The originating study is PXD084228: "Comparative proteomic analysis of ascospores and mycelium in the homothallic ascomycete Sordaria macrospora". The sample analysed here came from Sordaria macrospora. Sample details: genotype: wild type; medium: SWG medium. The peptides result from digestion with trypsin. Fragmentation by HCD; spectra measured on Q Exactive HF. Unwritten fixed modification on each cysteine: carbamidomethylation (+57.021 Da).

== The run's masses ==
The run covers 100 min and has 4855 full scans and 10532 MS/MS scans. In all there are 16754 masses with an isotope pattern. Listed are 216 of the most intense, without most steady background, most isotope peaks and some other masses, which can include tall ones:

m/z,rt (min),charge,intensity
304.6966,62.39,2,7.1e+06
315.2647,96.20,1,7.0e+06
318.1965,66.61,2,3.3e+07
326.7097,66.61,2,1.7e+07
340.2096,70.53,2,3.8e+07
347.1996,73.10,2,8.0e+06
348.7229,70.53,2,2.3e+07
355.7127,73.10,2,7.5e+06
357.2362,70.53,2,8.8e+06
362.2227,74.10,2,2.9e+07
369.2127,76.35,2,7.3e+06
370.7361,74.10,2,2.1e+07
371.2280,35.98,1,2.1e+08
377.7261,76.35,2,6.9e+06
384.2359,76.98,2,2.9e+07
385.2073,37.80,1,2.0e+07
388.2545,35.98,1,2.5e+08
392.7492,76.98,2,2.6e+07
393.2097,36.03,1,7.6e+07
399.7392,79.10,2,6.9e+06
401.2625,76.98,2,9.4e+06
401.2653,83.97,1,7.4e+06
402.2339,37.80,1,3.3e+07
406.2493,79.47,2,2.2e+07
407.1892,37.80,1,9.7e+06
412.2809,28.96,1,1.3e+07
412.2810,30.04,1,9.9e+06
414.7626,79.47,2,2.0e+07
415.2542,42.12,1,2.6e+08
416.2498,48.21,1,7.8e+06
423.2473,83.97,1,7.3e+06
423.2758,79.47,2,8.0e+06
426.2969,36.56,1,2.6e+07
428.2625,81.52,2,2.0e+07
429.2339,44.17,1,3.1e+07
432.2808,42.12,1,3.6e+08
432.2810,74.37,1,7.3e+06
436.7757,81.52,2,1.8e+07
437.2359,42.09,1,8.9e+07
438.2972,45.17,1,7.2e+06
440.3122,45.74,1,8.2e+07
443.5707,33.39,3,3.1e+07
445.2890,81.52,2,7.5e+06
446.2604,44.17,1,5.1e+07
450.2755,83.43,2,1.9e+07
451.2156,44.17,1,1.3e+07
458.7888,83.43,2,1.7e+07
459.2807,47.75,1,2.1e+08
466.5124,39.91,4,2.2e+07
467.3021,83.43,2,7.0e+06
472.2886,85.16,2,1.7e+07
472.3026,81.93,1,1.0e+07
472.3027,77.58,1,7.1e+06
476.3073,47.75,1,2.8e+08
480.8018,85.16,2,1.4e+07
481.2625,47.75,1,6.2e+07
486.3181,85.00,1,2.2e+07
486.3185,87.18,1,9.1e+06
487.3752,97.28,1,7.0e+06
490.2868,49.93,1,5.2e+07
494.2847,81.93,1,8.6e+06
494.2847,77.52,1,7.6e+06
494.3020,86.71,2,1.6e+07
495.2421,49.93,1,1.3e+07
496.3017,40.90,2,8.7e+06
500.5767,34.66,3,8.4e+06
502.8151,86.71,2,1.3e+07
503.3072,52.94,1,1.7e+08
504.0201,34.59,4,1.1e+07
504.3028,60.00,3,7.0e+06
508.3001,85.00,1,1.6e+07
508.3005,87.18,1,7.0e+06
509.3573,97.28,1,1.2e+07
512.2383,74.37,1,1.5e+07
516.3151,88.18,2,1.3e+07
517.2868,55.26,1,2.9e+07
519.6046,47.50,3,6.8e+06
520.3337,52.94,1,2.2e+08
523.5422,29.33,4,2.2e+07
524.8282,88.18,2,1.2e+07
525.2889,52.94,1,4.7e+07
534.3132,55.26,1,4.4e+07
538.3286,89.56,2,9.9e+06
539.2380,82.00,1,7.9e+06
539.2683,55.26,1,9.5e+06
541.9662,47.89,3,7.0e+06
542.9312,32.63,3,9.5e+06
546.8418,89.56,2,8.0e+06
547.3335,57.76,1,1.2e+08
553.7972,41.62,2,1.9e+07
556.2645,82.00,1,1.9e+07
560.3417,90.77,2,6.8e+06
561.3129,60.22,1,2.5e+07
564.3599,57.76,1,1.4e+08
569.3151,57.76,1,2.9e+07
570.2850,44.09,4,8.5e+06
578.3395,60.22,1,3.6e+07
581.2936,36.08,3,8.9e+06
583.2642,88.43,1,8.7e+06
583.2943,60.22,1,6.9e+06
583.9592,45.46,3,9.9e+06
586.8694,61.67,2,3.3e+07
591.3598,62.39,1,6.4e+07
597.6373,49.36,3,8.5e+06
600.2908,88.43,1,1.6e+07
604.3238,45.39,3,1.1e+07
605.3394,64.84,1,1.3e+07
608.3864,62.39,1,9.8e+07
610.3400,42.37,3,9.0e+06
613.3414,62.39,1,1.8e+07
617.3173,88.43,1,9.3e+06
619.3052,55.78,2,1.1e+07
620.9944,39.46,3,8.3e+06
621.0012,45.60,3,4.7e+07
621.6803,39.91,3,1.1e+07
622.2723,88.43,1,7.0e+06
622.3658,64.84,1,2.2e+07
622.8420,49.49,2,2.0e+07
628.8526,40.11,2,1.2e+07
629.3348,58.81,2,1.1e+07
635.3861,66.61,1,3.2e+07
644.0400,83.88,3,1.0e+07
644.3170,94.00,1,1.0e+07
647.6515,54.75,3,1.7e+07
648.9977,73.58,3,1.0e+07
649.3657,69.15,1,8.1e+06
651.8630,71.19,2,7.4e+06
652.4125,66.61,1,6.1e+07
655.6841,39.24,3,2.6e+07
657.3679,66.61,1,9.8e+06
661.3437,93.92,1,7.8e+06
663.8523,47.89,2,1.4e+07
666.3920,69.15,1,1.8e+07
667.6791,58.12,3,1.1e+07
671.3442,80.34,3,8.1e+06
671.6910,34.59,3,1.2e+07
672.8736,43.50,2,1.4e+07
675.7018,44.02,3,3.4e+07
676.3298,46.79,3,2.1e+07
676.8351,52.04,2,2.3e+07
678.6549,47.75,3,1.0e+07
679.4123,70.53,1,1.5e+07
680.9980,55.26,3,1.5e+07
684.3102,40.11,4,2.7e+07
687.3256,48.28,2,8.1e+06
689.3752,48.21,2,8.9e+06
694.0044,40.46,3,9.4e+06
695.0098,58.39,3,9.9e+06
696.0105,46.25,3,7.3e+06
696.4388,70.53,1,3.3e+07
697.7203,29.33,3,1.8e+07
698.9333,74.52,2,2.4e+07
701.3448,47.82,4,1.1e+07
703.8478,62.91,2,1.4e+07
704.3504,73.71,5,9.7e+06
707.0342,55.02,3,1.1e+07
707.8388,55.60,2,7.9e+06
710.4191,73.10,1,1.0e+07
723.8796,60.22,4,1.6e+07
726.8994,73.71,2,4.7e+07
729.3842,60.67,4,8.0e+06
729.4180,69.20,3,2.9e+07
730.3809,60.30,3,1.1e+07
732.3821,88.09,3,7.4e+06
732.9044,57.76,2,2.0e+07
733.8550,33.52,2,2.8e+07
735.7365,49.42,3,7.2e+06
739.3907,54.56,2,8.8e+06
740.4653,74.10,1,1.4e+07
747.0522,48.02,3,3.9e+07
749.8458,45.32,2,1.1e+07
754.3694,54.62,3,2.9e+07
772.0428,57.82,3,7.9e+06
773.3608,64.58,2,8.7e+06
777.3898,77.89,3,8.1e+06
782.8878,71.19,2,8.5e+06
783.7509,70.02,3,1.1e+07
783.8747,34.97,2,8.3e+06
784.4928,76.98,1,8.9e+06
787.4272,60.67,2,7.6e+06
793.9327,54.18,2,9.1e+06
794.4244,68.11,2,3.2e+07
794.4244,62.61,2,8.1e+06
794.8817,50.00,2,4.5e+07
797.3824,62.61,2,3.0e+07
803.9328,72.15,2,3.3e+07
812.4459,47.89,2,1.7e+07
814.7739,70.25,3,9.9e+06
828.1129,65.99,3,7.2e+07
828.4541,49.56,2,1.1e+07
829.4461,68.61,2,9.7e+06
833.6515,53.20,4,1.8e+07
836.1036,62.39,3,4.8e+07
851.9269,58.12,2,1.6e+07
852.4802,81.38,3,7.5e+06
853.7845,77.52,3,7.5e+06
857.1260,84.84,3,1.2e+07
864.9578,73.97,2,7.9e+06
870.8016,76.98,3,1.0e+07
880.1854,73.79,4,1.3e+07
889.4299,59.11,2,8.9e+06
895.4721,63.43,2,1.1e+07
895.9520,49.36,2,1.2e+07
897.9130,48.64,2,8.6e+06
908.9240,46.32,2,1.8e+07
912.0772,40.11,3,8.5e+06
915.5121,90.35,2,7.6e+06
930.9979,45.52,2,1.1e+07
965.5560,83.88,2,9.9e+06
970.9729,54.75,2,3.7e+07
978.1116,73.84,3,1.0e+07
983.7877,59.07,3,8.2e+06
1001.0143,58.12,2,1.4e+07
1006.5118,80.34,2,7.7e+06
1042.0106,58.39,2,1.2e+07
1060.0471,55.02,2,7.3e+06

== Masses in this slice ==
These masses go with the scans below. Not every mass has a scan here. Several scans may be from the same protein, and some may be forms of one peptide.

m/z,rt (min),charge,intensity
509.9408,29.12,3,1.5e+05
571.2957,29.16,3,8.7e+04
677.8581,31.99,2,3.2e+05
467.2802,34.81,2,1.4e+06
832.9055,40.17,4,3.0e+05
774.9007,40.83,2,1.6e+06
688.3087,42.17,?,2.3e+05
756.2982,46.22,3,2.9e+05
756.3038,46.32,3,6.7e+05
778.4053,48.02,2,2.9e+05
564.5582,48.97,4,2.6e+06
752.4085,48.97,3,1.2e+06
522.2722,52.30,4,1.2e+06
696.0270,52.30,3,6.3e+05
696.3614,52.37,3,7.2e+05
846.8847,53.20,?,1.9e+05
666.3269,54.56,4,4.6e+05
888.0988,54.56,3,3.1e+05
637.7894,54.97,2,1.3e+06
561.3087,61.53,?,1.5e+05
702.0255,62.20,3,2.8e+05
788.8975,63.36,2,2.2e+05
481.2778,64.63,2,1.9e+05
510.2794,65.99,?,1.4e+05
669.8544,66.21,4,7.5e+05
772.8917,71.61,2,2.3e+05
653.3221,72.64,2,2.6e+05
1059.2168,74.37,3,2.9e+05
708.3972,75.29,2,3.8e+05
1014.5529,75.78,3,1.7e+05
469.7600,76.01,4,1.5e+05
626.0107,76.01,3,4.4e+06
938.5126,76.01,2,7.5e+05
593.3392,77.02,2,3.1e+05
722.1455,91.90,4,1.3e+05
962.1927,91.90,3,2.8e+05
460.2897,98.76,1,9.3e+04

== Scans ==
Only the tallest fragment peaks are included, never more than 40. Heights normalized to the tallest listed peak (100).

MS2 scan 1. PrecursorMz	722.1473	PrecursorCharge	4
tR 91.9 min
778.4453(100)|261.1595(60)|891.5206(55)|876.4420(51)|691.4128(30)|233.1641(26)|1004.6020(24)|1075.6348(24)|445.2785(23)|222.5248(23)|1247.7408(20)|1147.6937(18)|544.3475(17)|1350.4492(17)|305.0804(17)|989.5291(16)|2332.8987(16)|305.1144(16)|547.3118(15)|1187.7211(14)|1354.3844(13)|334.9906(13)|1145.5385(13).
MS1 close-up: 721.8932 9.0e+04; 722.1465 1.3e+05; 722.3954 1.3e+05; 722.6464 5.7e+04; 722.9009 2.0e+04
Best hit: IFITGSAADLAFAGNSTTAALLSFVQGLK isolated at M+1 (85%)
Peak annotations:
ion	m/z
a2	233.1641
b2	261.1595
y4	445.2785
y5	544.3475
y6	691.4128
y7	778.4453
b9	876.4420
y8	891.5206
b10	989.5291
y9	1004.6020
y10	1075.6348
y12	1247.7408

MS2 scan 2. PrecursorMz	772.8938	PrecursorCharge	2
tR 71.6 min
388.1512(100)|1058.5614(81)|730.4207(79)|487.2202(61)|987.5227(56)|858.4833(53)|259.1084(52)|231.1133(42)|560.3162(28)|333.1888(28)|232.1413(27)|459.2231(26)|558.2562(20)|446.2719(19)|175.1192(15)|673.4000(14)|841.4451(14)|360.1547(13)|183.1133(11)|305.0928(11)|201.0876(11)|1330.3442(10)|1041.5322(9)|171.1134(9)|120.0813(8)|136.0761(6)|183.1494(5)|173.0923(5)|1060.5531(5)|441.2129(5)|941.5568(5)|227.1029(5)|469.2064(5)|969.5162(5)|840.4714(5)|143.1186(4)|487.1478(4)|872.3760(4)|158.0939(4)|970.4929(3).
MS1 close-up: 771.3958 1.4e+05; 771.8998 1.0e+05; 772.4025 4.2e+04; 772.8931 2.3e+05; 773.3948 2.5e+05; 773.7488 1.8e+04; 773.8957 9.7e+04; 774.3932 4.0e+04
Best hit: (-17.03)-QFEVAEQGLNLTGR (99%)
Peak annotations:
ion	m/z
imm. F	120.0813
internal VA-CO	143.1186
y1-NH3	158.0939
internal VA	171.1134
internal AE-CO	173.0923
y1	175.1192
internal AE	201.0876
a2	231.1133
y2	232.1413
b2	259.1084
y3	333.1888
a3	360.1547
b3	388.1512
y4	446.2719
a4	459.2231
b4-H2O	469.2064
b4	487.2202
b5	558.2562
y5	560.3162
y6	673.4000
y7	730.4207
y8-H2O	840.4714
y8	858.4833
b8	872.3760
y9-H2O	969.5162
y9-NH3	970.4929
y9	987.5227
y10-NH3	1041.5322
y10	1058.5614

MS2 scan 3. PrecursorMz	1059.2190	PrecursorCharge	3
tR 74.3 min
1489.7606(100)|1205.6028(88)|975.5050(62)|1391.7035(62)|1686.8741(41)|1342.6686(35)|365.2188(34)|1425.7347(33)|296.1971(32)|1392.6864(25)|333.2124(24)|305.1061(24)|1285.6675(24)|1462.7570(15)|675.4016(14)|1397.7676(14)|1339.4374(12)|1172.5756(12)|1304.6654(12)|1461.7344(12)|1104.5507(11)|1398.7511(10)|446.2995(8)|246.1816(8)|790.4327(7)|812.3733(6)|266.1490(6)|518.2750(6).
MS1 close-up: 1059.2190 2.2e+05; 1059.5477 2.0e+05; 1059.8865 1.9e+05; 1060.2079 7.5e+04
Best hit: TIM(+15.99)RPWIEELGFPVVSVTEGQDQTLSVK (99%)
Peak annotations:
ion	m/z
y2	246.1816
internal PVV	296.1971
y3	333.2124
y4	446.2995
b4	518.2750
y6	675.4016
y7	790.4327
y9	975.5050
y10	1104.5507
b9	1172.5756
y11	1205.6028
b10	1285.6675
y12	1304.6654
b11	1342.6686
y13	1391.7035
y25-H2O 2+	1398.7511
b12	1489.7606
y16	1686.8741

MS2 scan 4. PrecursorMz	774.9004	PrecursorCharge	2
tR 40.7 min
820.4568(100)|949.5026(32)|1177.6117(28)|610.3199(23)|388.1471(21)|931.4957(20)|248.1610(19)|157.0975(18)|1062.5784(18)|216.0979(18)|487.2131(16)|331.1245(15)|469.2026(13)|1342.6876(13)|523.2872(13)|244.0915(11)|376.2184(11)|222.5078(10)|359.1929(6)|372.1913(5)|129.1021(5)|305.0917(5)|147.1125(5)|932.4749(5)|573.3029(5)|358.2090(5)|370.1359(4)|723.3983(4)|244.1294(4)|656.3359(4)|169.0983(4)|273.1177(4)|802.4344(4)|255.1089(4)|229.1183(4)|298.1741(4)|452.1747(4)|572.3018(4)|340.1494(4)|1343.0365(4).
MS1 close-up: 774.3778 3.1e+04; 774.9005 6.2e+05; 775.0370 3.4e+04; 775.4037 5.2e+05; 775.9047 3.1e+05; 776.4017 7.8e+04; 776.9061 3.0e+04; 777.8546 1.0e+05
Best hit: VGSQDIEPLSFQTK (99%)
Peak annotations:
ion	m/z
a2	129.1021
y1	147.1125
b2	157.0975
internal SQ	216.0979
internal DI	229.1183
internal QD	244.0915
b3	244.1294
y2	248.1610
internal GSQ-H2O	255.1089
internal GSQ	273.1177
internal PLS	298.1741
internal SQD	331.1245
y3-H2O	358.2090
y3-NH3	359.1929
b4	372.1913
y3	376.2184
internal GSQD	388.1471
b5-H2O	469.2026
b5	487.2131
y4	523.2872
internal PLSFQ	573.3029
y5	610.3199
y6	723.3983
y7	820.4568
y8-H2O	931.4957
y8-NH3	932.4749
y8	949.5026
y9	1062.5784
y10	1177.6117

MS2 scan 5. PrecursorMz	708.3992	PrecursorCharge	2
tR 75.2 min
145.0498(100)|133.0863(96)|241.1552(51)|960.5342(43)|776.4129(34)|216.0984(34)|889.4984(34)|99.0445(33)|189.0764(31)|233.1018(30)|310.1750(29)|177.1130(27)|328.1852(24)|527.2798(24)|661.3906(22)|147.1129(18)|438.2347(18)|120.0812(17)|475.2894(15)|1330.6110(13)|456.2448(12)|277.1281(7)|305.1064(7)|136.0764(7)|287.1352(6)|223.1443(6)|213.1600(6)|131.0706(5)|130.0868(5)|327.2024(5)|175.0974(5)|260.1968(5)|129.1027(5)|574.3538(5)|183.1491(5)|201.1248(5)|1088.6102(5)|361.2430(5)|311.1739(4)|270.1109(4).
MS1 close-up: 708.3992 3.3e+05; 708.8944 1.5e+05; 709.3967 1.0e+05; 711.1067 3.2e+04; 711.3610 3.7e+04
Best hit: (+27.99)-VLSQALDSVNTLK (90%)
Peak annotations:
ion	m/z
y1-H2O	129.1027
y1-NH3	130.0868
y1	147.1129
internal LS	201.1248
a2	213.1600
internal SQ	216.0984
b2-H2O	223.1443
b2	241.1552
y2	260.1968
internal SQA	287.1352
b3-H2O	310.1750
b3	328.1852
y3	361.2430
b4-H2O	438.2347
b4	456.2448
y4	475.2894
b5	527.2798
y5	574.3538
y6	661.3906
y7	776.4129
y8	889.4984
y9	960.5342
y10	1088.6102

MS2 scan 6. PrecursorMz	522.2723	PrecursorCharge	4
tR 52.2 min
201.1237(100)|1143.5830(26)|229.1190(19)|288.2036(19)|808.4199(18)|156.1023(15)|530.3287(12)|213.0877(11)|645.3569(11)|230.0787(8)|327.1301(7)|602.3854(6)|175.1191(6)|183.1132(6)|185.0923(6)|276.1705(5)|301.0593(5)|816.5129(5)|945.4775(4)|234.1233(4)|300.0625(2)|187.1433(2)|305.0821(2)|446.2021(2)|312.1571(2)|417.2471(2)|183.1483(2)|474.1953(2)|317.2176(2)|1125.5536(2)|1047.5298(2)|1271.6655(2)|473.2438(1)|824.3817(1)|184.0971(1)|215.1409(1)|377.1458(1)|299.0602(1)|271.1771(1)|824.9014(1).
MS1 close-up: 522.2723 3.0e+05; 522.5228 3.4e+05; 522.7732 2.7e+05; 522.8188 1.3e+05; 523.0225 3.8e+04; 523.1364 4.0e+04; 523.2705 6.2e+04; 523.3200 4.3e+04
Best hit: DILPDNFKPTHYDLEIR (99%)
Peak annotations:
ion	m/z
y1	175.1191
internal PD-CO	185.0923
a2	201.1237
internal PD	213.0877
b2	229.1190
internal DN	230.0787
y2-NH3	271.1771
internal FK	276.1705
y2	288.2036
internal PDN	327.1301
internal DNF	377.1458
y3	417.2471
y7 2+	473.2438
internal PDNF	474.1953
y4	530.3287
y5	645.3569
y6	808.4199
y7	945.4775
y9	1143.5830
y10	1271.6655

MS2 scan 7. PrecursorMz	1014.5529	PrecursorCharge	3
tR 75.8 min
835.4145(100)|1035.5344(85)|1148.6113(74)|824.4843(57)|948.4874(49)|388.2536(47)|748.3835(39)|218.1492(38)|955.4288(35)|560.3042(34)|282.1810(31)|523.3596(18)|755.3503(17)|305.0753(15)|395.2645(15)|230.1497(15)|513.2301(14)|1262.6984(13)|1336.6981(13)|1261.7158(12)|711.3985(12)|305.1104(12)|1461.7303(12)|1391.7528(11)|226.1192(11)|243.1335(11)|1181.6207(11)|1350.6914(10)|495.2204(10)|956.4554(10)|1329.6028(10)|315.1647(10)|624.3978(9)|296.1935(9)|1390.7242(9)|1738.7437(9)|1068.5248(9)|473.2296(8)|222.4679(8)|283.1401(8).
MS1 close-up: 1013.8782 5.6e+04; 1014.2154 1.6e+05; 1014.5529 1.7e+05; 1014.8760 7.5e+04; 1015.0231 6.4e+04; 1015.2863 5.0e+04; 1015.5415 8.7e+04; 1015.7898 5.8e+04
Best hit: AETKPALLPQGTEIEAEILSLSSTGDGLAK isolated at M+2 (90%)
Peak annotations:
ion	m/z
y2	218.1492
internal PQ	226.1192
internal TK	230.1497
internal EI	243.1335
internal PAL	282.1810
internal PQG	283.1401
y4	388.2536
internal PALL	395.2645
internal PQGTE	513.2301
y6	560.3042
b7	711.3985
y8	748.3835
b8	824.4843
y9	835.4145
y10	948.4874
y11	1035.5344
y12	1148.6113
b23-NH3 2+	1181.6207
y13	1261.7158
b13	1336.6981
y14	1390.7242

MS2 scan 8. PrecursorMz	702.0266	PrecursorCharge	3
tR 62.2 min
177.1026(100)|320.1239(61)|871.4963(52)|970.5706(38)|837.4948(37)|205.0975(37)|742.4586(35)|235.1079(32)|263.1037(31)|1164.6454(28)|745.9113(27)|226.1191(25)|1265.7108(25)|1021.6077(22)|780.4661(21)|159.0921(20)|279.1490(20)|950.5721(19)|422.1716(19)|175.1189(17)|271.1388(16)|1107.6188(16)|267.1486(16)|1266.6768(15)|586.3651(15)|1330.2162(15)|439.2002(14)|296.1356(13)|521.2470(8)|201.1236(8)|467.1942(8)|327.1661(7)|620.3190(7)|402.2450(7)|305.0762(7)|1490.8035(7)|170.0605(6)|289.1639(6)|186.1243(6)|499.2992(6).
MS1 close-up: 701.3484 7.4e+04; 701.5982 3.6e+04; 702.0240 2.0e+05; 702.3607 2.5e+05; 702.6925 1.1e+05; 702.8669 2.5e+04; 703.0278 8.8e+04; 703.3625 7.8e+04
Best hit: GFDFFPQTGHVEGVAILNR (99%)
Peak annotations:
ion	m/z
y1	175.1189
a2	177.1026
b2	205.0975
internal PQ	226.1191
internal FD-CO	235.1079
internal FD	263.1037
y2	289.1639
internal TGH	296.1356
b3	320.1239
internal PQT	327.1661
y3	402.2450
a4	439.2002
b4	467.1942
internal PQTGH	521.2470
y5	586.3651
internal PQTGHV	620.3190
y7	742.4586
y14 2+	745.9113
y8	871.4963
y9	970.5706
y10	1107.6188
y11	1164.6454
y12	1265.7108
y14	1490.8035

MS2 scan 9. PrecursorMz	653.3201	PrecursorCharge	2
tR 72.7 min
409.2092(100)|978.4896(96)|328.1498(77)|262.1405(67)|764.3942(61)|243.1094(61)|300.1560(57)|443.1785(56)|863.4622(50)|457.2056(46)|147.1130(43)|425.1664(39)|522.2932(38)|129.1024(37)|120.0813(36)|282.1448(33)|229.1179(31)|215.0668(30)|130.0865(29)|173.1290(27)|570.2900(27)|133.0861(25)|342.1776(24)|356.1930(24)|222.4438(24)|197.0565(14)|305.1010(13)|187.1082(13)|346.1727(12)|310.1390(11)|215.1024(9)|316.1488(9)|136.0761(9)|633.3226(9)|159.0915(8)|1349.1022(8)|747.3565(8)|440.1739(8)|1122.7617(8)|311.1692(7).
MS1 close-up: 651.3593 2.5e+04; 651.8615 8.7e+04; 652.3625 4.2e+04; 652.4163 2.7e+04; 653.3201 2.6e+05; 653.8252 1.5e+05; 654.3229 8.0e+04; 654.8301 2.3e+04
Best hit: (+27.99)-DALDVNQIFDK (85%)
Peak annotations:
ion	m/z
imm. F	120.0813
y1-H2O	129.1024
y1-NH3	130.0865
y1	147.1130
internal DV-CO	187.1082
b2-H2O	197.0565
b2	215.0668
internal DV	215.1024
internal LD	229.1179
internal NQ	243.1094
y2	262.1405
a3	300.1560
b3-H2O	310.1390
b3	328.1498
internal VNQ	342.1776
internal NQI	356.1930
y3	409.2092
b4-H2O	425.1664
b4	443.1785
internal DVNQ	457.2056
y4	522.2932
y5-NH3	633.3226
y6	764.3942
y7	863.4622
y8	978.4896

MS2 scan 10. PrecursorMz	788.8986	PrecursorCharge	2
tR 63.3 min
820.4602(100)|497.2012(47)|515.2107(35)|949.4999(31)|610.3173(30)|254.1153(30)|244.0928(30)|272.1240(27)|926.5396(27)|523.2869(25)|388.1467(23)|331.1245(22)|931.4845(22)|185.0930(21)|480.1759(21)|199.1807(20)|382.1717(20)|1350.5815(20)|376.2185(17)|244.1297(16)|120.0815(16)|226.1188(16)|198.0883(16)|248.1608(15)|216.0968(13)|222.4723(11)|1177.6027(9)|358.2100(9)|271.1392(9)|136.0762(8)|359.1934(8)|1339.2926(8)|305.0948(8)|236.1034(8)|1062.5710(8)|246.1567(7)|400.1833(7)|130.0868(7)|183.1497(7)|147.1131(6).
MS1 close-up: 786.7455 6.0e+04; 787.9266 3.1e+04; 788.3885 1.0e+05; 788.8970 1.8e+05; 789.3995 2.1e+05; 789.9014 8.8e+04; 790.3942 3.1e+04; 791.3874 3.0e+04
Compared with scan 4, the neutral mass is about 28.00 Da heavier. Shared peaks include scan 4's y2, y3, y4, y5, y7, y8, y9 and y10. Moved by the same mass: scan 4's b2 to 185.0930, b3 to 272.1240, b4 to 400.1833, b5 to 515.2107.
Best hit: (+27.99)-VGSQDIEPLSFQTK (90%)
Peak annotations:
ion	m/z
imm. F	120.0815
y1-NH3	130.0868
y1	147.1131
b2	185.0930
internal SQ-H2O	198.0883
internal SQ	216.0968
internal QD	244.0928
a3	244.1297
y2	248.1608
b3-H2O	254.1153
b3	272.1240
internal SQD	331.1245
y3-H2O	358.2100
y3-NH3	359.1934
y3	376.2185
b4-H2O	382.1717
internal GSQD	388.1467
b4	400.1833
b5-H2O	497.2012
b5	515.2107
y4	523.2869
y5	610.3173
y7	820.4602
y8-H2O	931.4845
y8	949.4999
y9	1062.5710
y10	1177.6027

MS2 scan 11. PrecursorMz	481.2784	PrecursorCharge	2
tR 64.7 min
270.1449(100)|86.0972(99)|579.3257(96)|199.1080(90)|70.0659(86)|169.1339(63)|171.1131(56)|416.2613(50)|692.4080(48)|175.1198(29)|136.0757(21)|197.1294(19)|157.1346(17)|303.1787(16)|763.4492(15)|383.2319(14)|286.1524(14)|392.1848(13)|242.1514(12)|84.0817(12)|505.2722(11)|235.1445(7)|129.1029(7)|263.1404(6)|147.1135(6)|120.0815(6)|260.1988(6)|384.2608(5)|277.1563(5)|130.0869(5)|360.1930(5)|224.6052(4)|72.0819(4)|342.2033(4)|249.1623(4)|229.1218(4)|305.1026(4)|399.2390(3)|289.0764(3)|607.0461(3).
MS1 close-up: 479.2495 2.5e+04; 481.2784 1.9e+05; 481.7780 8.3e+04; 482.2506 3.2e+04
Best hit: (+27.99)-GIALYLQR (90%)
Peak annotations:
ion	m/z
imm. L/I	86.0972
imm. Y	136.0757
a2	171.1131
y1	175.1198
b2	199.1080
a3	242.1514
internal LY-CO	249.1623
b3	270.1449
internal LY	277.1563
y2-NH3	286.1524
y2	303.1787
b4	383.2319
y3-NH3	399.2390
y3	416.2613
y4	579.3257
y5	692.4080
y6	763.4492

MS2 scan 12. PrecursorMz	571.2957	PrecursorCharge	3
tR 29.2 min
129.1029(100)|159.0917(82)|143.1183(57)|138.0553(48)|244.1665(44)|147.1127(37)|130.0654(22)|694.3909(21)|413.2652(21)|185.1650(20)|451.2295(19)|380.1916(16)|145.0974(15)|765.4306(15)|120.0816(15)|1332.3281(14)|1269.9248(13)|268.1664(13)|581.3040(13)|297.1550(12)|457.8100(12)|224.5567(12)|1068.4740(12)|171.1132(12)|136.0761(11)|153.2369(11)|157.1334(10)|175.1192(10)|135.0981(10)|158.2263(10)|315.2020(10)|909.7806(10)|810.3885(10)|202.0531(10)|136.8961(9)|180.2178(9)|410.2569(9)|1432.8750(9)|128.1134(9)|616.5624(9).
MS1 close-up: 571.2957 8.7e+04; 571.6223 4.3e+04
Best hit: GLKEQGM(+15.99)WALEHAPK isolated at M+1 (98%)
Peak annotations:
ion	m/z
y1-H2O	129.1029
a2	143.1183
y1	147.1127
imm. W	159.0917
b2	171.1132
y2	244.1665
y3	315.2020
internal LEH	380.1916
internal ALEH	451.2295
y5	581.3040
y6	694.3909
y7	765.4306

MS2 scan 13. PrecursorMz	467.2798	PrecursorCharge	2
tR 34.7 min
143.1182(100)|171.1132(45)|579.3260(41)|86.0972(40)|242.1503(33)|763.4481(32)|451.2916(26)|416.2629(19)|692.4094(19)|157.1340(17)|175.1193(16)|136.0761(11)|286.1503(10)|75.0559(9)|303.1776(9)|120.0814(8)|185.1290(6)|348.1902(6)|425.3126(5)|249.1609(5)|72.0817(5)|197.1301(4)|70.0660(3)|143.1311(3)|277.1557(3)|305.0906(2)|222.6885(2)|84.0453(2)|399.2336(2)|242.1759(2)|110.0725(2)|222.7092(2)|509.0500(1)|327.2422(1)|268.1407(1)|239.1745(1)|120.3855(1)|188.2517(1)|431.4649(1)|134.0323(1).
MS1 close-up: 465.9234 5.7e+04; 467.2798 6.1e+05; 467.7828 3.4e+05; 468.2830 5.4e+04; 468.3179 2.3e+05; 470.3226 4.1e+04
Against scan 11, this peptide measures about 28.00 Da lighter. The peaks in common include that scan's y1, y2, y3, y4, y5 and y6. Shifted by that mass: scan 11's b2 to 171.1132, b3 to 242.1503.
Best hit: GIALYLQR (99%)
Peak annotations:
ion	m/z
imm. Q-NH3	84.0453
imm. L/I	86.0972
imm. Y	136.0761
a2	143.1182
internal IA-CO	157.1340
b2	171.1132
y1	175.1193
internal IA	185.1290
b3	242.1503
internal LY-CO	249.1609
internal LY	277.1557
y2-NH3	286.1503
y2	303.1776
internal ALY	348.1902
y3-NH3	399.2336
y3	416.2629
y4	579.3260
y5	692.4094
y6	763.4481

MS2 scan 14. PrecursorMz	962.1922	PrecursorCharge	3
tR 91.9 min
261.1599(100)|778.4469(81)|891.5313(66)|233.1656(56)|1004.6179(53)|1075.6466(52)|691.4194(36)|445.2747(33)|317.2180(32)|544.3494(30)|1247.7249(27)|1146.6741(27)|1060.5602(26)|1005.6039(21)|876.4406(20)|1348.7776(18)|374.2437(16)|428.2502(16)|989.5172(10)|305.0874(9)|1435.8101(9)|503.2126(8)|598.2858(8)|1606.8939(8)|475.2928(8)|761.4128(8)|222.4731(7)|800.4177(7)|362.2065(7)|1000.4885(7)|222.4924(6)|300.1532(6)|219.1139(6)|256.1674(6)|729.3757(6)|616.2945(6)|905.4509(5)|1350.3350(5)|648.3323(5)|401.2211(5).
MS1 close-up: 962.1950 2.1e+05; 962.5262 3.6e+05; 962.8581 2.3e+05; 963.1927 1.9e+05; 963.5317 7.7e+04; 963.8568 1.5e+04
Best hit: IFITGSAADLAFAGNSTTAALLSFVQGLK (99%)
Peak annotations:
ion	m/z
internal AF	219.1139
a2	233.1656
internal AAL	256.1674
b2	261.1599
internal ADL	300.1532
y3	317.2180
internal FIT	362.2065
b3	374.2437
y4-NH3	428.2502
y4	445.2747
b4	475.2928
y5	544.3494
y6	691.4194
b8	761.4128
y7	778.4469
b9	876.4406
y8	891.5313
b10	989.5172
y9	1004.6179
b11	1060.5602
y10	1075.6466
y11	1146.6741
y12	1247.7249
y13	1348.7776
y14	1435.8101
y16	1606.8939

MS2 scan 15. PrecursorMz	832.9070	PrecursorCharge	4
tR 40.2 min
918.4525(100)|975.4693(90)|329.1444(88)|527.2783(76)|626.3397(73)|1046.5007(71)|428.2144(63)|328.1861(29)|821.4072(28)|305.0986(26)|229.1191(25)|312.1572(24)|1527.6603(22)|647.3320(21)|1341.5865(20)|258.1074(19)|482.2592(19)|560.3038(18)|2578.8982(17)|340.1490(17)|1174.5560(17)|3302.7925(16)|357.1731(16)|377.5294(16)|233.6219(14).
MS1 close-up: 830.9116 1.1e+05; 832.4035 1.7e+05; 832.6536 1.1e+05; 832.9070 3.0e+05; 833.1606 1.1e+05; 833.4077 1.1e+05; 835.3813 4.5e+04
Best hit: AQEVVVPDVSQVEGEDDKEVQAGPSSSGQEVK isolated at M+2 (90%)
Peak annotations:
ion	m/z
internal EV	229.1191
internal QE	258.1074
internal EVV	328.1861
b3	329.1444
internal QEV	357.1731
b4	428.2144
b5	527.2783
y5	560.3038
b6	626.3397
y6	647.3320
y8	821.4072
y9	918.4525
y10	975.4693
y11	1046.5007
y12	1174.5560

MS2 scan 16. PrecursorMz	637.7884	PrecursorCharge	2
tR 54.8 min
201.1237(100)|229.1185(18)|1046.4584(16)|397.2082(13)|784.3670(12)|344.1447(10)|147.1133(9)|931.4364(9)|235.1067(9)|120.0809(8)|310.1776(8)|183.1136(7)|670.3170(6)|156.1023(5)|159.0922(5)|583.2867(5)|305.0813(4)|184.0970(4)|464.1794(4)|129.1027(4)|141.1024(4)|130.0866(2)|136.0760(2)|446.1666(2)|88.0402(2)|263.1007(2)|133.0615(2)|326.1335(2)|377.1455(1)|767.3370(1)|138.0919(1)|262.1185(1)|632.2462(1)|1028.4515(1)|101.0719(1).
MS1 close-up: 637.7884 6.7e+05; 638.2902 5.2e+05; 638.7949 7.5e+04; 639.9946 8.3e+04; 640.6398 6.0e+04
Best hit: DLDFNSWSYK (99%)
Peak annotations:
ion	m/z
a1	88.0402
imm. F	120.0809
y1-H2O	129.1027
y1-NH3	130.0866
imm. Y	136.0760
y1	147.1133
imm. W	159.0922
a2	201.1237
b2	229.1185
internal DF-CO	235.1067
internal FN	262.1185
internal DF	263.1007
y2	310.1776
b3-H2O	326.1335
b3	344.1447
internal DFN	377.1455
y3	397.2082
internal DFNS	464.1794
y4	583.2867
y5	670.3170
y6-NH3	767.3370
y6	784.3670
y7	931.4364
y8-H2O	1028.4515
y8	1046.4584

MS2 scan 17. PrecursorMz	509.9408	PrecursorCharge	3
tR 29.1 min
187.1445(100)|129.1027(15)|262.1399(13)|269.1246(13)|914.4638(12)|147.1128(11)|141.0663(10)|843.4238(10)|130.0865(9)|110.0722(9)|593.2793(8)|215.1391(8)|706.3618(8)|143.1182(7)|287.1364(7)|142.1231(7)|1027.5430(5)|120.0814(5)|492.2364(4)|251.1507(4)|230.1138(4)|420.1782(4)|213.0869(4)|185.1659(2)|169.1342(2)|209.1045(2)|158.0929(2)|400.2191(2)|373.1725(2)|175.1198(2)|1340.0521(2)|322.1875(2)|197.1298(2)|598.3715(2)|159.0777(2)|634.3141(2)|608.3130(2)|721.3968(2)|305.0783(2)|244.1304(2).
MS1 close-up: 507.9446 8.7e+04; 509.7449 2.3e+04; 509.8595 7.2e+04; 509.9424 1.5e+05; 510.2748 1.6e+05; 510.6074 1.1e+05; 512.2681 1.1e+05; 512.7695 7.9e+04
Best hit: TLGTQLAHLTTEDK (99%)
Peak annotations:
ion	m/z
imm. H	110.0722
y1-H2O	129.1027
y1-NH3	130.0865
internal GT-H2O	141.0663
y1	147.1128
internal GT	159.0777
a2	187.1445
b2-H2O	197.1298
internal AH	209.1045
b2	215.1391
internal TQ	230.1138
y2-H2O	244.1304
internal HL	251.1507
y2	262.1399
internal GTQ-H2O	269.1246
internal GTQ	287.1364
internal LAH	322.1875
y3-H2O	373.1725
internal LGTQ	400.2191
y5	593.2793
y6	706.3618
y7	843.4238
y8	914.4638
y9	1027.5430

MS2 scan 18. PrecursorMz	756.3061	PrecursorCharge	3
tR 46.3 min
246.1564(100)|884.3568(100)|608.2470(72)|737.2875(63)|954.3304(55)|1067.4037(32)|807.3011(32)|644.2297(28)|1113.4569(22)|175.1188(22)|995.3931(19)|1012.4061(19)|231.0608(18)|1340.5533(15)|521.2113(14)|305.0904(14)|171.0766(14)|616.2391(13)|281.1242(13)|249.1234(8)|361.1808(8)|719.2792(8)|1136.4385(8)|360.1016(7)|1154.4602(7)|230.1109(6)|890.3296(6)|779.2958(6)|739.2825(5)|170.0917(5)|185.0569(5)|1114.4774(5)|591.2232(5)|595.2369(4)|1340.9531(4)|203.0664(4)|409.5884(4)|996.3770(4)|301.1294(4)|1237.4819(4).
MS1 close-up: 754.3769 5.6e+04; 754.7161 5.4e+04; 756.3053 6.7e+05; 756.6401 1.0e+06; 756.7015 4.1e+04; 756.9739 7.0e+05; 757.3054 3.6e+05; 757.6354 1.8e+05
Best hit: DDEFHYM(+15.99)LSTQFESCDAR (99%)
Peak annotations:
ion	m/z
y1	175.1188
a2	203.0664
b2	231.0608
y2	246.1564
internal HY	301.1294
b3	360.1016
y3	361.1808
y4	521.2113
y5-NH3	591.2232
internal FHYM(+15.99)	595.2369
y5	608.2470
a5	616.2391
b5	644.2297
y6-H2O	719.2792
y6	737.2875
a6	779.2958
b6	807.3011
y7	884.3568
b7-CH4SO	890.3296
b7	954.3304
y8-NH3	995.3931
y8	1012.4061
b8	1067.4037
y9	1113.4569
b9-H2O	1136.4385
b9	1154.4602
b10-H2O	1237.4819

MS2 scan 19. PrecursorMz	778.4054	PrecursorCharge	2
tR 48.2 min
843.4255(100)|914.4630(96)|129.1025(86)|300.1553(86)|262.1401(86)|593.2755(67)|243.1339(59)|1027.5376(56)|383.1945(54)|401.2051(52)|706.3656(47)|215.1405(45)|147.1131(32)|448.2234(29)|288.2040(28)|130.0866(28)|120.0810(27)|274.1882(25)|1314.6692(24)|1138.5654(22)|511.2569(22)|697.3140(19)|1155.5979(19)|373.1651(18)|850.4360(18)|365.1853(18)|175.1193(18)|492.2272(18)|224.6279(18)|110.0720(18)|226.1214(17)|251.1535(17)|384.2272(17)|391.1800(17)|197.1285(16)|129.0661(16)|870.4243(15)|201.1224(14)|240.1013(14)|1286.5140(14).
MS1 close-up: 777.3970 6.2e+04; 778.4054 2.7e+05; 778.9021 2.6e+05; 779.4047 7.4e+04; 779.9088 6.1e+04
Relative to scan 17, this peptide measures about 28.00 Da heavier. The peaks in common include scan 17's y1, y2, y5, y6, y7, y8 and y9. Shifted by that mass: that scan's b2 to 243.1339.
Best hit: (+27.99)-TLGTQLAHLTTEDK (90%)
Peak annotations:
ion	m/z
imm. H	110.0720
y1-H2O	129.1025
y1-NH3	130.0866
y1	147.1131
a2	215.1405
b2	243.1339
y2	262.1401
b3	300.1553
y3-H2O	373.1651
b4-H2O	383.1945
y3	391.1800
b4	401.2051
y4	492.2272
b5-H2O	511.2569
y5	593.2755
y6	706.3656
y7	843.4255
b8	850.4360
y8	914.4630
y9	1027.5376
y10-NH3	1138.5654
y10	1155.5979

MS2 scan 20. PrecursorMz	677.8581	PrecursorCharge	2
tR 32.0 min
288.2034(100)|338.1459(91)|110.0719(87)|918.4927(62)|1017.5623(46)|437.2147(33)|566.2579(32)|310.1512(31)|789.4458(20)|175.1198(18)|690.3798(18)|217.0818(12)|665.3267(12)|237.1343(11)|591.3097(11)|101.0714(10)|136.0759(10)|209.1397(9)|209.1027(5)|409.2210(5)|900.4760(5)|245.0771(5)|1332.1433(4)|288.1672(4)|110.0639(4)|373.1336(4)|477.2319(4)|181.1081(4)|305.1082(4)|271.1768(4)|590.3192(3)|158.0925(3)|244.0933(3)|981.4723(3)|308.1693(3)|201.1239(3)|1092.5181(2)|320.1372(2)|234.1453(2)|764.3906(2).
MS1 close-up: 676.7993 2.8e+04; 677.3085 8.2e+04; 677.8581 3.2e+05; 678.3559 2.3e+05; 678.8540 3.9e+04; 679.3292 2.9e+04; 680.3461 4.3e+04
Best hit: (+42.01)-SAHVEVVSTDLR (90%)
Peak annotations:
ion	m/z
imm. H	110.0719
y1-NH3	158.0925
y1	175.1198
internal AH-CO	181.1081
internal AH	209.1027
internal HV-CO	209.1397
internal TD	217.0818
internal HV	237.1343
y2-NH3	271.1768
y2	288.2034
a3	310.1512
b3-H2O	320.1372
b3	338.1459
a4	409.2210
b4	437.2147
b5	566.2579
y5	591.3097
b6	665.3267
y6	690.3798
b7	764.3906
y7	789.4458
y8-H2O	900.4760
y8	918.4927
y9	1017.5623

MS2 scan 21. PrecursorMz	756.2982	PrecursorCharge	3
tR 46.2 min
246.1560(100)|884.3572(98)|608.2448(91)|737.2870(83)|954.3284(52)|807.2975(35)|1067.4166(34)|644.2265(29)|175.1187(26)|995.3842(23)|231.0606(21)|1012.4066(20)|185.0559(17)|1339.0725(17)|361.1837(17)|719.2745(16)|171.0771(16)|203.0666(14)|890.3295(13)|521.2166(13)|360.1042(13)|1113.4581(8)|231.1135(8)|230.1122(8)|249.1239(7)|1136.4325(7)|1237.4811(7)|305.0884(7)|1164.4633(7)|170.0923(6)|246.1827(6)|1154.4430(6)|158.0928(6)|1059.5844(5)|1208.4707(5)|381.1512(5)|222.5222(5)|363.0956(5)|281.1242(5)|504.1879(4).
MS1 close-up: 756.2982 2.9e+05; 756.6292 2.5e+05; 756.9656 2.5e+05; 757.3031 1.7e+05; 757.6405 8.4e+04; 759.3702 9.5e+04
Same precursor as scan 18 and at about the same time. Recurring here: that scan's y2, y3, y4, y5, y6, y7, y8 and y9.
Best hit: DDEFHYM(+15.99)LSTQFESCDAR (90%)
Peak annotations:
ion	m/z
y1-NH3	158.0928
y1	175.1187
a2	203.0666
internal TQ	230.1122
b2	231.0606
y2	246.1560
b3	360.1042
y3	361.1837
internal SCD	363.0956
y4-NH3	504.1879
y4	521.2166
y5	608.2448
b5	644.2265
y6-H2O	719.2745
y6	737.2870
b6	807.2975
y7	884.3572
b7-CH4SO	890.3295
b7	954.3284
y8-NH3	995.3842
y8	1012.4066
b8	1067.4166
y9	1113.4581
b9-H2O	1136.4325
b9	1154.4430
b10-H2O	1237.4811

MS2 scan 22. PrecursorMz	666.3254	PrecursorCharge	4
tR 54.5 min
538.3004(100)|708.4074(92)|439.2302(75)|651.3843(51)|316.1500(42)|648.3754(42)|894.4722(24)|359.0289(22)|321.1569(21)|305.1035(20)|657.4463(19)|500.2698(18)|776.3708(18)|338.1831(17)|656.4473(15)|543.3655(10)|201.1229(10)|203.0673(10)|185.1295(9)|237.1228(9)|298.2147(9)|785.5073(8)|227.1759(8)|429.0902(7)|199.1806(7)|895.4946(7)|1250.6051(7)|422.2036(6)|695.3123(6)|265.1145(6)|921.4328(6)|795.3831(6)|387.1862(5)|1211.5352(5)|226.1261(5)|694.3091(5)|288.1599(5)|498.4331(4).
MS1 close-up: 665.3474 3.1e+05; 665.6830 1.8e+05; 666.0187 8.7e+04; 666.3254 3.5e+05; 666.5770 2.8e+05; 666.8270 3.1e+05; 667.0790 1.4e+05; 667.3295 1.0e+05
Best hit: SDILAVHEFTHGAM(+15.99)ENWGLVTYR (90%)
Peak annotations:
ion	m/z
internal LA	185.1295
internal IL-CO	199.1806
internal VT	201.1229
b2	203.0673
internal IL	227.1759
a3	288.1599
internal ILA	298.2147
b3	316.1500
y2-NH3	321.1569
y2	338.1831
y3-NH3	422.2036
y3	439.2302
b5	500.2698
y4	538.3004
y5	651.3843
y6	708.4074
y7	894.4722
b11	1250.6051

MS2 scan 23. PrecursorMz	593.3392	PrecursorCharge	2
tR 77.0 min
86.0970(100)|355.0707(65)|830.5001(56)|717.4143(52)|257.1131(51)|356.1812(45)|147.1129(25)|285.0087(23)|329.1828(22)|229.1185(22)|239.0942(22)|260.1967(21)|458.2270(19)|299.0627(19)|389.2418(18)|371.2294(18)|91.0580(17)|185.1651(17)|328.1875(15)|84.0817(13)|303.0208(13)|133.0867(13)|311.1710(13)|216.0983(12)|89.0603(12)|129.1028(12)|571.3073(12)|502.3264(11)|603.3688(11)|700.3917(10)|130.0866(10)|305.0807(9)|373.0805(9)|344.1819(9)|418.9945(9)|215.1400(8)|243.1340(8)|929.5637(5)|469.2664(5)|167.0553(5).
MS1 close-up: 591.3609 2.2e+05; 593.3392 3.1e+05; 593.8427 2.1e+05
Best hit: (+27.99)-DIVLNTLEIK (85%)
Peak annotations:
ion	m/z
imm. K-NH3	84.0817
imm. L/I	86.0970
y1-H2O	129.1028
y1-NH3	130.0866
y1	147.1129
internal TL	215.1400
internal NT	216.0983
a2	229.1185
internal LE	243.1340
b2	257.1131
y2	260.1967
internal LNT-H2O	311.1710
a3	328.1875
internal LNT	329.1828
internal TLE	344.1819
b3	356.1812
y3-H2O	371.2294
y3	389.2418
internal NTLE	458.2270
b4	469.2664
y4	502.3264
y5	603.3688
y6-NH3	700.3917
y6	717.4143
y7	830.5001
y8	929.5637

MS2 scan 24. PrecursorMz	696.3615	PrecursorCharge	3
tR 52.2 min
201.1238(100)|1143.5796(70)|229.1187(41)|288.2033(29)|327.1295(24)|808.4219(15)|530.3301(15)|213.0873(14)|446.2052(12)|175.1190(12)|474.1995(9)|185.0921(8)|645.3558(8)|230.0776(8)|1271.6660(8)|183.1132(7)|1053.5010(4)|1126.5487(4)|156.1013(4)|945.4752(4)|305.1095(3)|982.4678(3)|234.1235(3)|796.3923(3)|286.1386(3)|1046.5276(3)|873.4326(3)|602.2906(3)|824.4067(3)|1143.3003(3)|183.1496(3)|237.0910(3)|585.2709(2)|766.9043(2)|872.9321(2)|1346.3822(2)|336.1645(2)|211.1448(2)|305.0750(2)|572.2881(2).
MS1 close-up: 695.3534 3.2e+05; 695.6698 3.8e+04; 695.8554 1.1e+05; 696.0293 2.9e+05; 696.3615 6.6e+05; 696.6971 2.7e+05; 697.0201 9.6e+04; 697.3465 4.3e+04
Best hit: DILPDNFKPTHYDLEIR isolated at M+1 (99%)
Peak annotations:
ion	m/z
y1	175.1190
internal LP-CO	183.1496
internal PD-CO	185.0921
a2	201.1238
internal LP	211.1448
internal PD	213.0873
b2	229.1187
internal DN	230.0776
y2	288.2033
internal PDN	327.1295
internal PTH	336.1645
internal PDNF	474.1995
y4	530.3301
y9 2+	572.2881
internal PDNFK	602.2906
y5	645.3558
y12 2+	766.9043
y6	808.4219
y13 2+	824.4067
y14 2+	872.9321
y14 2+ isotope	873.4326
y7	945.4752
y8	1046.5276
y9-NH3	1126.5487
y9	1143.5796
y10	1271.6660

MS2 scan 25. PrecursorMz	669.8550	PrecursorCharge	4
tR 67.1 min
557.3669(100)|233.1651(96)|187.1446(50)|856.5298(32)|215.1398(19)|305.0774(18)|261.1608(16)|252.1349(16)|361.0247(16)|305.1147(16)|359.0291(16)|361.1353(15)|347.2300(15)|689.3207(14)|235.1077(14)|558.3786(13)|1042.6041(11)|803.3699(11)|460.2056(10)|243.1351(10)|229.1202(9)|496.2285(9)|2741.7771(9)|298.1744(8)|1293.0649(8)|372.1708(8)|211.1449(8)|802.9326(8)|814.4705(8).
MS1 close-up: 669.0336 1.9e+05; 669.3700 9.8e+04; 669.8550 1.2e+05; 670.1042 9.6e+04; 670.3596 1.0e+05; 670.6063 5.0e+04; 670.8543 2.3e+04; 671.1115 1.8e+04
Best hit: FLSTGDVKPEDDKTTWWIPLSLK (60%)
Peak annotations:
ion	m/z
internal IP	211.1449
a2	233.1651
b2	261.1608
internal PLS	298.1744
y3	347.2300
internal STGD	361.1353
internal DDKT	460.2056
y5	557.3669
y7	856.5298
y8	1042.6041

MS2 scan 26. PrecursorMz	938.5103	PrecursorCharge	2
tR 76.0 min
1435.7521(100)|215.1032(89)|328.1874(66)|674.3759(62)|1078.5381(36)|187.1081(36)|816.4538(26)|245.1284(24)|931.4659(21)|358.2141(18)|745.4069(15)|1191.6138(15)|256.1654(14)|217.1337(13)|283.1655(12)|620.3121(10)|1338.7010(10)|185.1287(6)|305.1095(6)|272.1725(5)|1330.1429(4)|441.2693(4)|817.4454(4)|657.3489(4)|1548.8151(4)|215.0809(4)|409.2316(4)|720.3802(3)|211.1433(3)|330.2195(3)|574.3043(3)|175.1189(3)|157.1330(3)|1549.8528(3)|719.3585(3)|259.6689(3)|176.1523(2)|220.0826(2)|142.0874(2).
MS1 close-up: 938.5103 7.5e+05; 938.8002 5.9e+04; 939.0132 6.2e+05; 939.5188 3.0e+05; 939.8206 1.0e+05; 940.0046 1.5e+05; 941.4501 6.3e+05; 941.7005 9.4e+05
Best hit: DVLLPFLFDAAPPAHPR (99%)
Peak annotations:
ion	m/z
y1	175.1189
a2	187.1081
internal LP	211.1433
b2	215.1032
internal PF-CO	217.1337
internal PF	245.1284
y2	272.1725
b3	328.1874
internal LPF	358.2141
y3	409.2316
b4	441.2693
internal PFLFD	620.3121
y6-NH3	657.3489
y6	674.3759
y7	745.4069
y8	816.4538
y9	931.4659
y10	1078.5381
y11	1191.6138
y12	1338.7010
y13	1435.7521
y14	1548.8151

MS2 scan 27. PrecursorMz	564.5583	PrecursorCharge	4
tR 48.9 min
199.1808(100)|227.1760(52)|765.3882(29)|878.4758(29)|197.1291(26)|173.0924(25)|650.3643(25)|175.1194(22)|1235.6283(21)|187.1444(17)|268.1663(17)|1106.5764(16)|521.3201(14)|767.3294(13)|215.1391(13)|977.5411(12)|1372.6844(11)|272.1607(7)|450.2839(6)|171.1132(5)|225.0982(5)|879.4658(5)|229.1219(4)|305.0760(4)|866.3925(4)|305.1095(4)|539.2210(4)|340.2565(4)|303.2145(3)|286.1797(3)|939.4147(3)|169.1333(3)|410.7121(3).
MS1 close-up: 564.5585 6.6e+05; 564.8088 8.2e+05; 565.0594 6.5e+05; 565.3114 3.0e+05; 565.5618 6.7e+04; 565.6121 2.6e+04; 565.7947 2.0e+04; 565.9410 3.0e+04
Best hit: LLLTAVANSHEEVIDEAFKR (99%)
Peak annotations:
ion	m/z
internal AV	171.1132
internal TA	173.0924
y1	175.1194
internal LT-CO	187.1444
internal LT-H2O	197.1291
a2	199.1808
internal LT	215.1391
internal SH	225.0982
b2	227.1760
internal TAV	272.1607
y2	303.2145
b3	340.2565
y3	450.2839
y4	521.3201
y5	650.3643
y6	765.3882
y7	878.4758
y8	977.5411
y9	1106.5764
y10	1235.6283
y11	1372.6844

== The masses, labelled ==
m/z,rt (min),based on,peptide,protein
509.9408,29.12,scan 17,TLGTQLAHLTTEDK,Leukotriene A-4 hydrolase homolog (A0A8S9A0X3)
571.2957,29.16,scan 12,GLKEQGM(+15.99)WALEHAPK isolated at M+1,Leukotriene A-4 hydrolase homolog (A0A8S9A0X3)
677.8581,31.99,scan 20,(+42.01)-SAHVEVVSTDLR,TUG ubiquitin-like domain-containing protein (A0A8S9A758)
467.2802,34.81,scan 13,GIALYLQR,Leukotriene A-4 hydrolase homolog (A0A8S9A0X3)
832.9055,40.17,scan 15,AQEVVVPDVSQVEGEDDKEVQAGPSSSGQEVK isolated at M+2,TUG ubiquitin-like domain-containing protein (A0A8S9A758)
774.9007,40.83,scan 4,VGSQDIEPLSFQTK,Leukotriene A-4 hydrolase homolog (A0A8S9A0X3)
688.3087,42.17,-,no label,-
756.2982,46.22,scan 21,DDEFHYM(+15.99)LSTQFESCDAR,Leukotriene A-4 hydrolase homolog (A0A8S9A0X3)
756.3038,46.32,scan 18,DDEFHYM(+15.99)LSTQFESCDAR,Leukotriene A-4 hydrolase homolog (A0A8S9A0X3)
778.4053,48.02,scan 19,(+27.99)-TLGTQLAHLTTEDK,Leukotriene A-4 hydrolase homolog (A0A8S9A0X3)
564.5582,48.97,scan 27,LLLTAVANSHEEVIDEAFKR,Leukotriene A-4 hydrolase homolog (A0A8S9A0X3)
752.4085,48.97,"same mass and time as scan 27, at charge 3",LLLTAVANSHEEVIDEAFKR,Leukotriene A-4 hydrolase homolog (A0A8S9A0X3)
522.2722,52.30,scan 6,DILPDNFKPTHYDLEIR,Leukotriene A-4 hydrolase homolog (A0A8S9A0X3)
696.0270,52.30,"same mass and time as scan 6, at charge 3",DILPDNFKPTHYDLEIR,Leukotriene A-4 hydrolase homolog (A0A8S9A0X3)
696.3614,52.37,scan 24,DILPDNFKPTHYDLEIR isolated at M+1,Leukotriene A-4 hydrolase homolog (A0A8S9A0X3)
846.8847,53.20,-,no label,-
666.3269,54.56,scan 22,SDILAVHEFTHGAM(+15.99)ENWGLVTYR,Leukotriene A-4 hydrolase homolog (A0A8S9A0X3)
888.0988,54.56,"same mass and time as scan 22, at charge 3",SDILAVHEFTHGAM(+15.99)ENWGLVTYR,Leukotriene A-4 hydrolase homolog (A0A8S9A0X3)
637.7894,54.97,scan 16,DLDFNSWSYK,Leukotriene A-4 hydrolase homolog (A0A8S9A0X3)
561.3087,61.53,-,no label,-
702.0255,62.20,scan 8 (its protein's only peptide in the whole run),GFDFFPQTGHVEGVAILNR,tRNA (uracil(54)-C(5))-methyltransferase (A0A8S8ZRM9) (rests on one peptide)
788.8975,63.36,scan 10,(+27.99)-VGSQDIEPLSFQTK,Leukotriene A-4 hydrolase homolog (A0A8S9A0X3)
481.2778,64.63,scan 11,(+27.99)-GIALYLQR,Leukotriene A-4 hydrolase homolog (A0A8S9A0X3)
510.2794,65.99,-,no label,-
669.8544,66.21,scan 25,FLSTGDVKPEDDKTTWWIPLSLK (uncertain),"Leukotriene A-4 hydrolase homolog (A0A8S9A0X3), if the peptide is right"
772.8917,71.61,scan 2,(-17.03)-QFEVAEQGLNLTGR,TUG ubiquitin-like domain-containing protein (A0A8S9A758)
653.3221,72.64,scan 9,(+27.99)-DALDVNQIFDK,Leukotriene A-4 hydrolase homolog (A0A8S9A0X3)
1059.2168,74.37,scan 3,TIM(+15.99)RPWIEELGFPVVSVTEGQDQTLSVK,Leukotriene A-4 hydrolase homolog (A0A8S9A0X3)
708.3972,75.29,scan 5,(+27.99)-VLSQALDSVNTLK,Leukotriene A-4 hydrolase homolog (A0A8S9A0X3)
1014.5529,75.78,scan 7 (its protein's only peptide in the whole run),AETKPALLPQGTEIEAEILSLSSTGDGLAK isolated at M+2,tRNA (uracil(54)-C(5))-methyltransferase (A0A8S8ZRM9) (rests on one peptide)
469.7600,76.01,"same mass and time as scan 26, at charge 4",DVLLPFLFDAAPPAHPR,Leukotriene A-4 hydrolase homolog (A0A8S9A0X3)
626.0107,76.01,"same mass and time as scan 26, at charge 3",DVLLPFLFDAAPPAHPR,Leukotriene A-4 hydrolase homolog (A0A8S9A0X3)
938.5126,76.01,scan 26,DVLLPFLFDAAPPAHPR,Leukotriene A-4 hydrolase homolog (A0A8S9A0X3)
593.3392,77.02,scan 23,(+27.99)-DIVLNTLEIK,Leukotriene A-4 hydrolase homolog (A0A8S9A0X3)
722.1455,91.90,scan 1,IFITGSAADLAFAGNSTTAALLSFVQGLK isolated at M+1,Leukotriene A-4 hydrolase homolog (A0A8S9A0X3)
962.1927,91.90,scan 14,IFITGSAADLAFAGNSTTAALLSFVQGLK,Leukotriene A-4 hydrolase homolog (A0A8S9A0X3)
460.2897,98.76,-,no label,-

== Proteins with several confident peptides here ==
- Scans 1, 3, 4, 5, 6, 9, 10, 11, 12, 13, 14, 16, 17, 18, 19, 21, 22, 23, 24, 26 and 27: 15 peptides of Leukotriene A-4 hydrolase homolog (SMACR_09169, A0A8S9A0X3). These scans cover residues 143-169, 184-193, 269-286, 377-391, 409-431, 529-539, 564-571, 596-623, 652-665, 698-740, 747-759, 806-825 and 893-909 of its 1022 residues. Scan 25 may belong here too.
- Scans 2, 15 and 20: 3 peptides of TUG ubiquitin-like domain-containing protein (SMACR_04581, A0A8S9A758). These scans cover residues 2-13, 108-121 and 473-504 of its 530 residues.
- Scans 7 and 8: 2 peptides of tRNA (uracil(54)-C(5))-methyltransferase (SMACR_06771, A0A8S8ZRM9). These scans cover residues 172-201 and 645-663 of its 666 residues.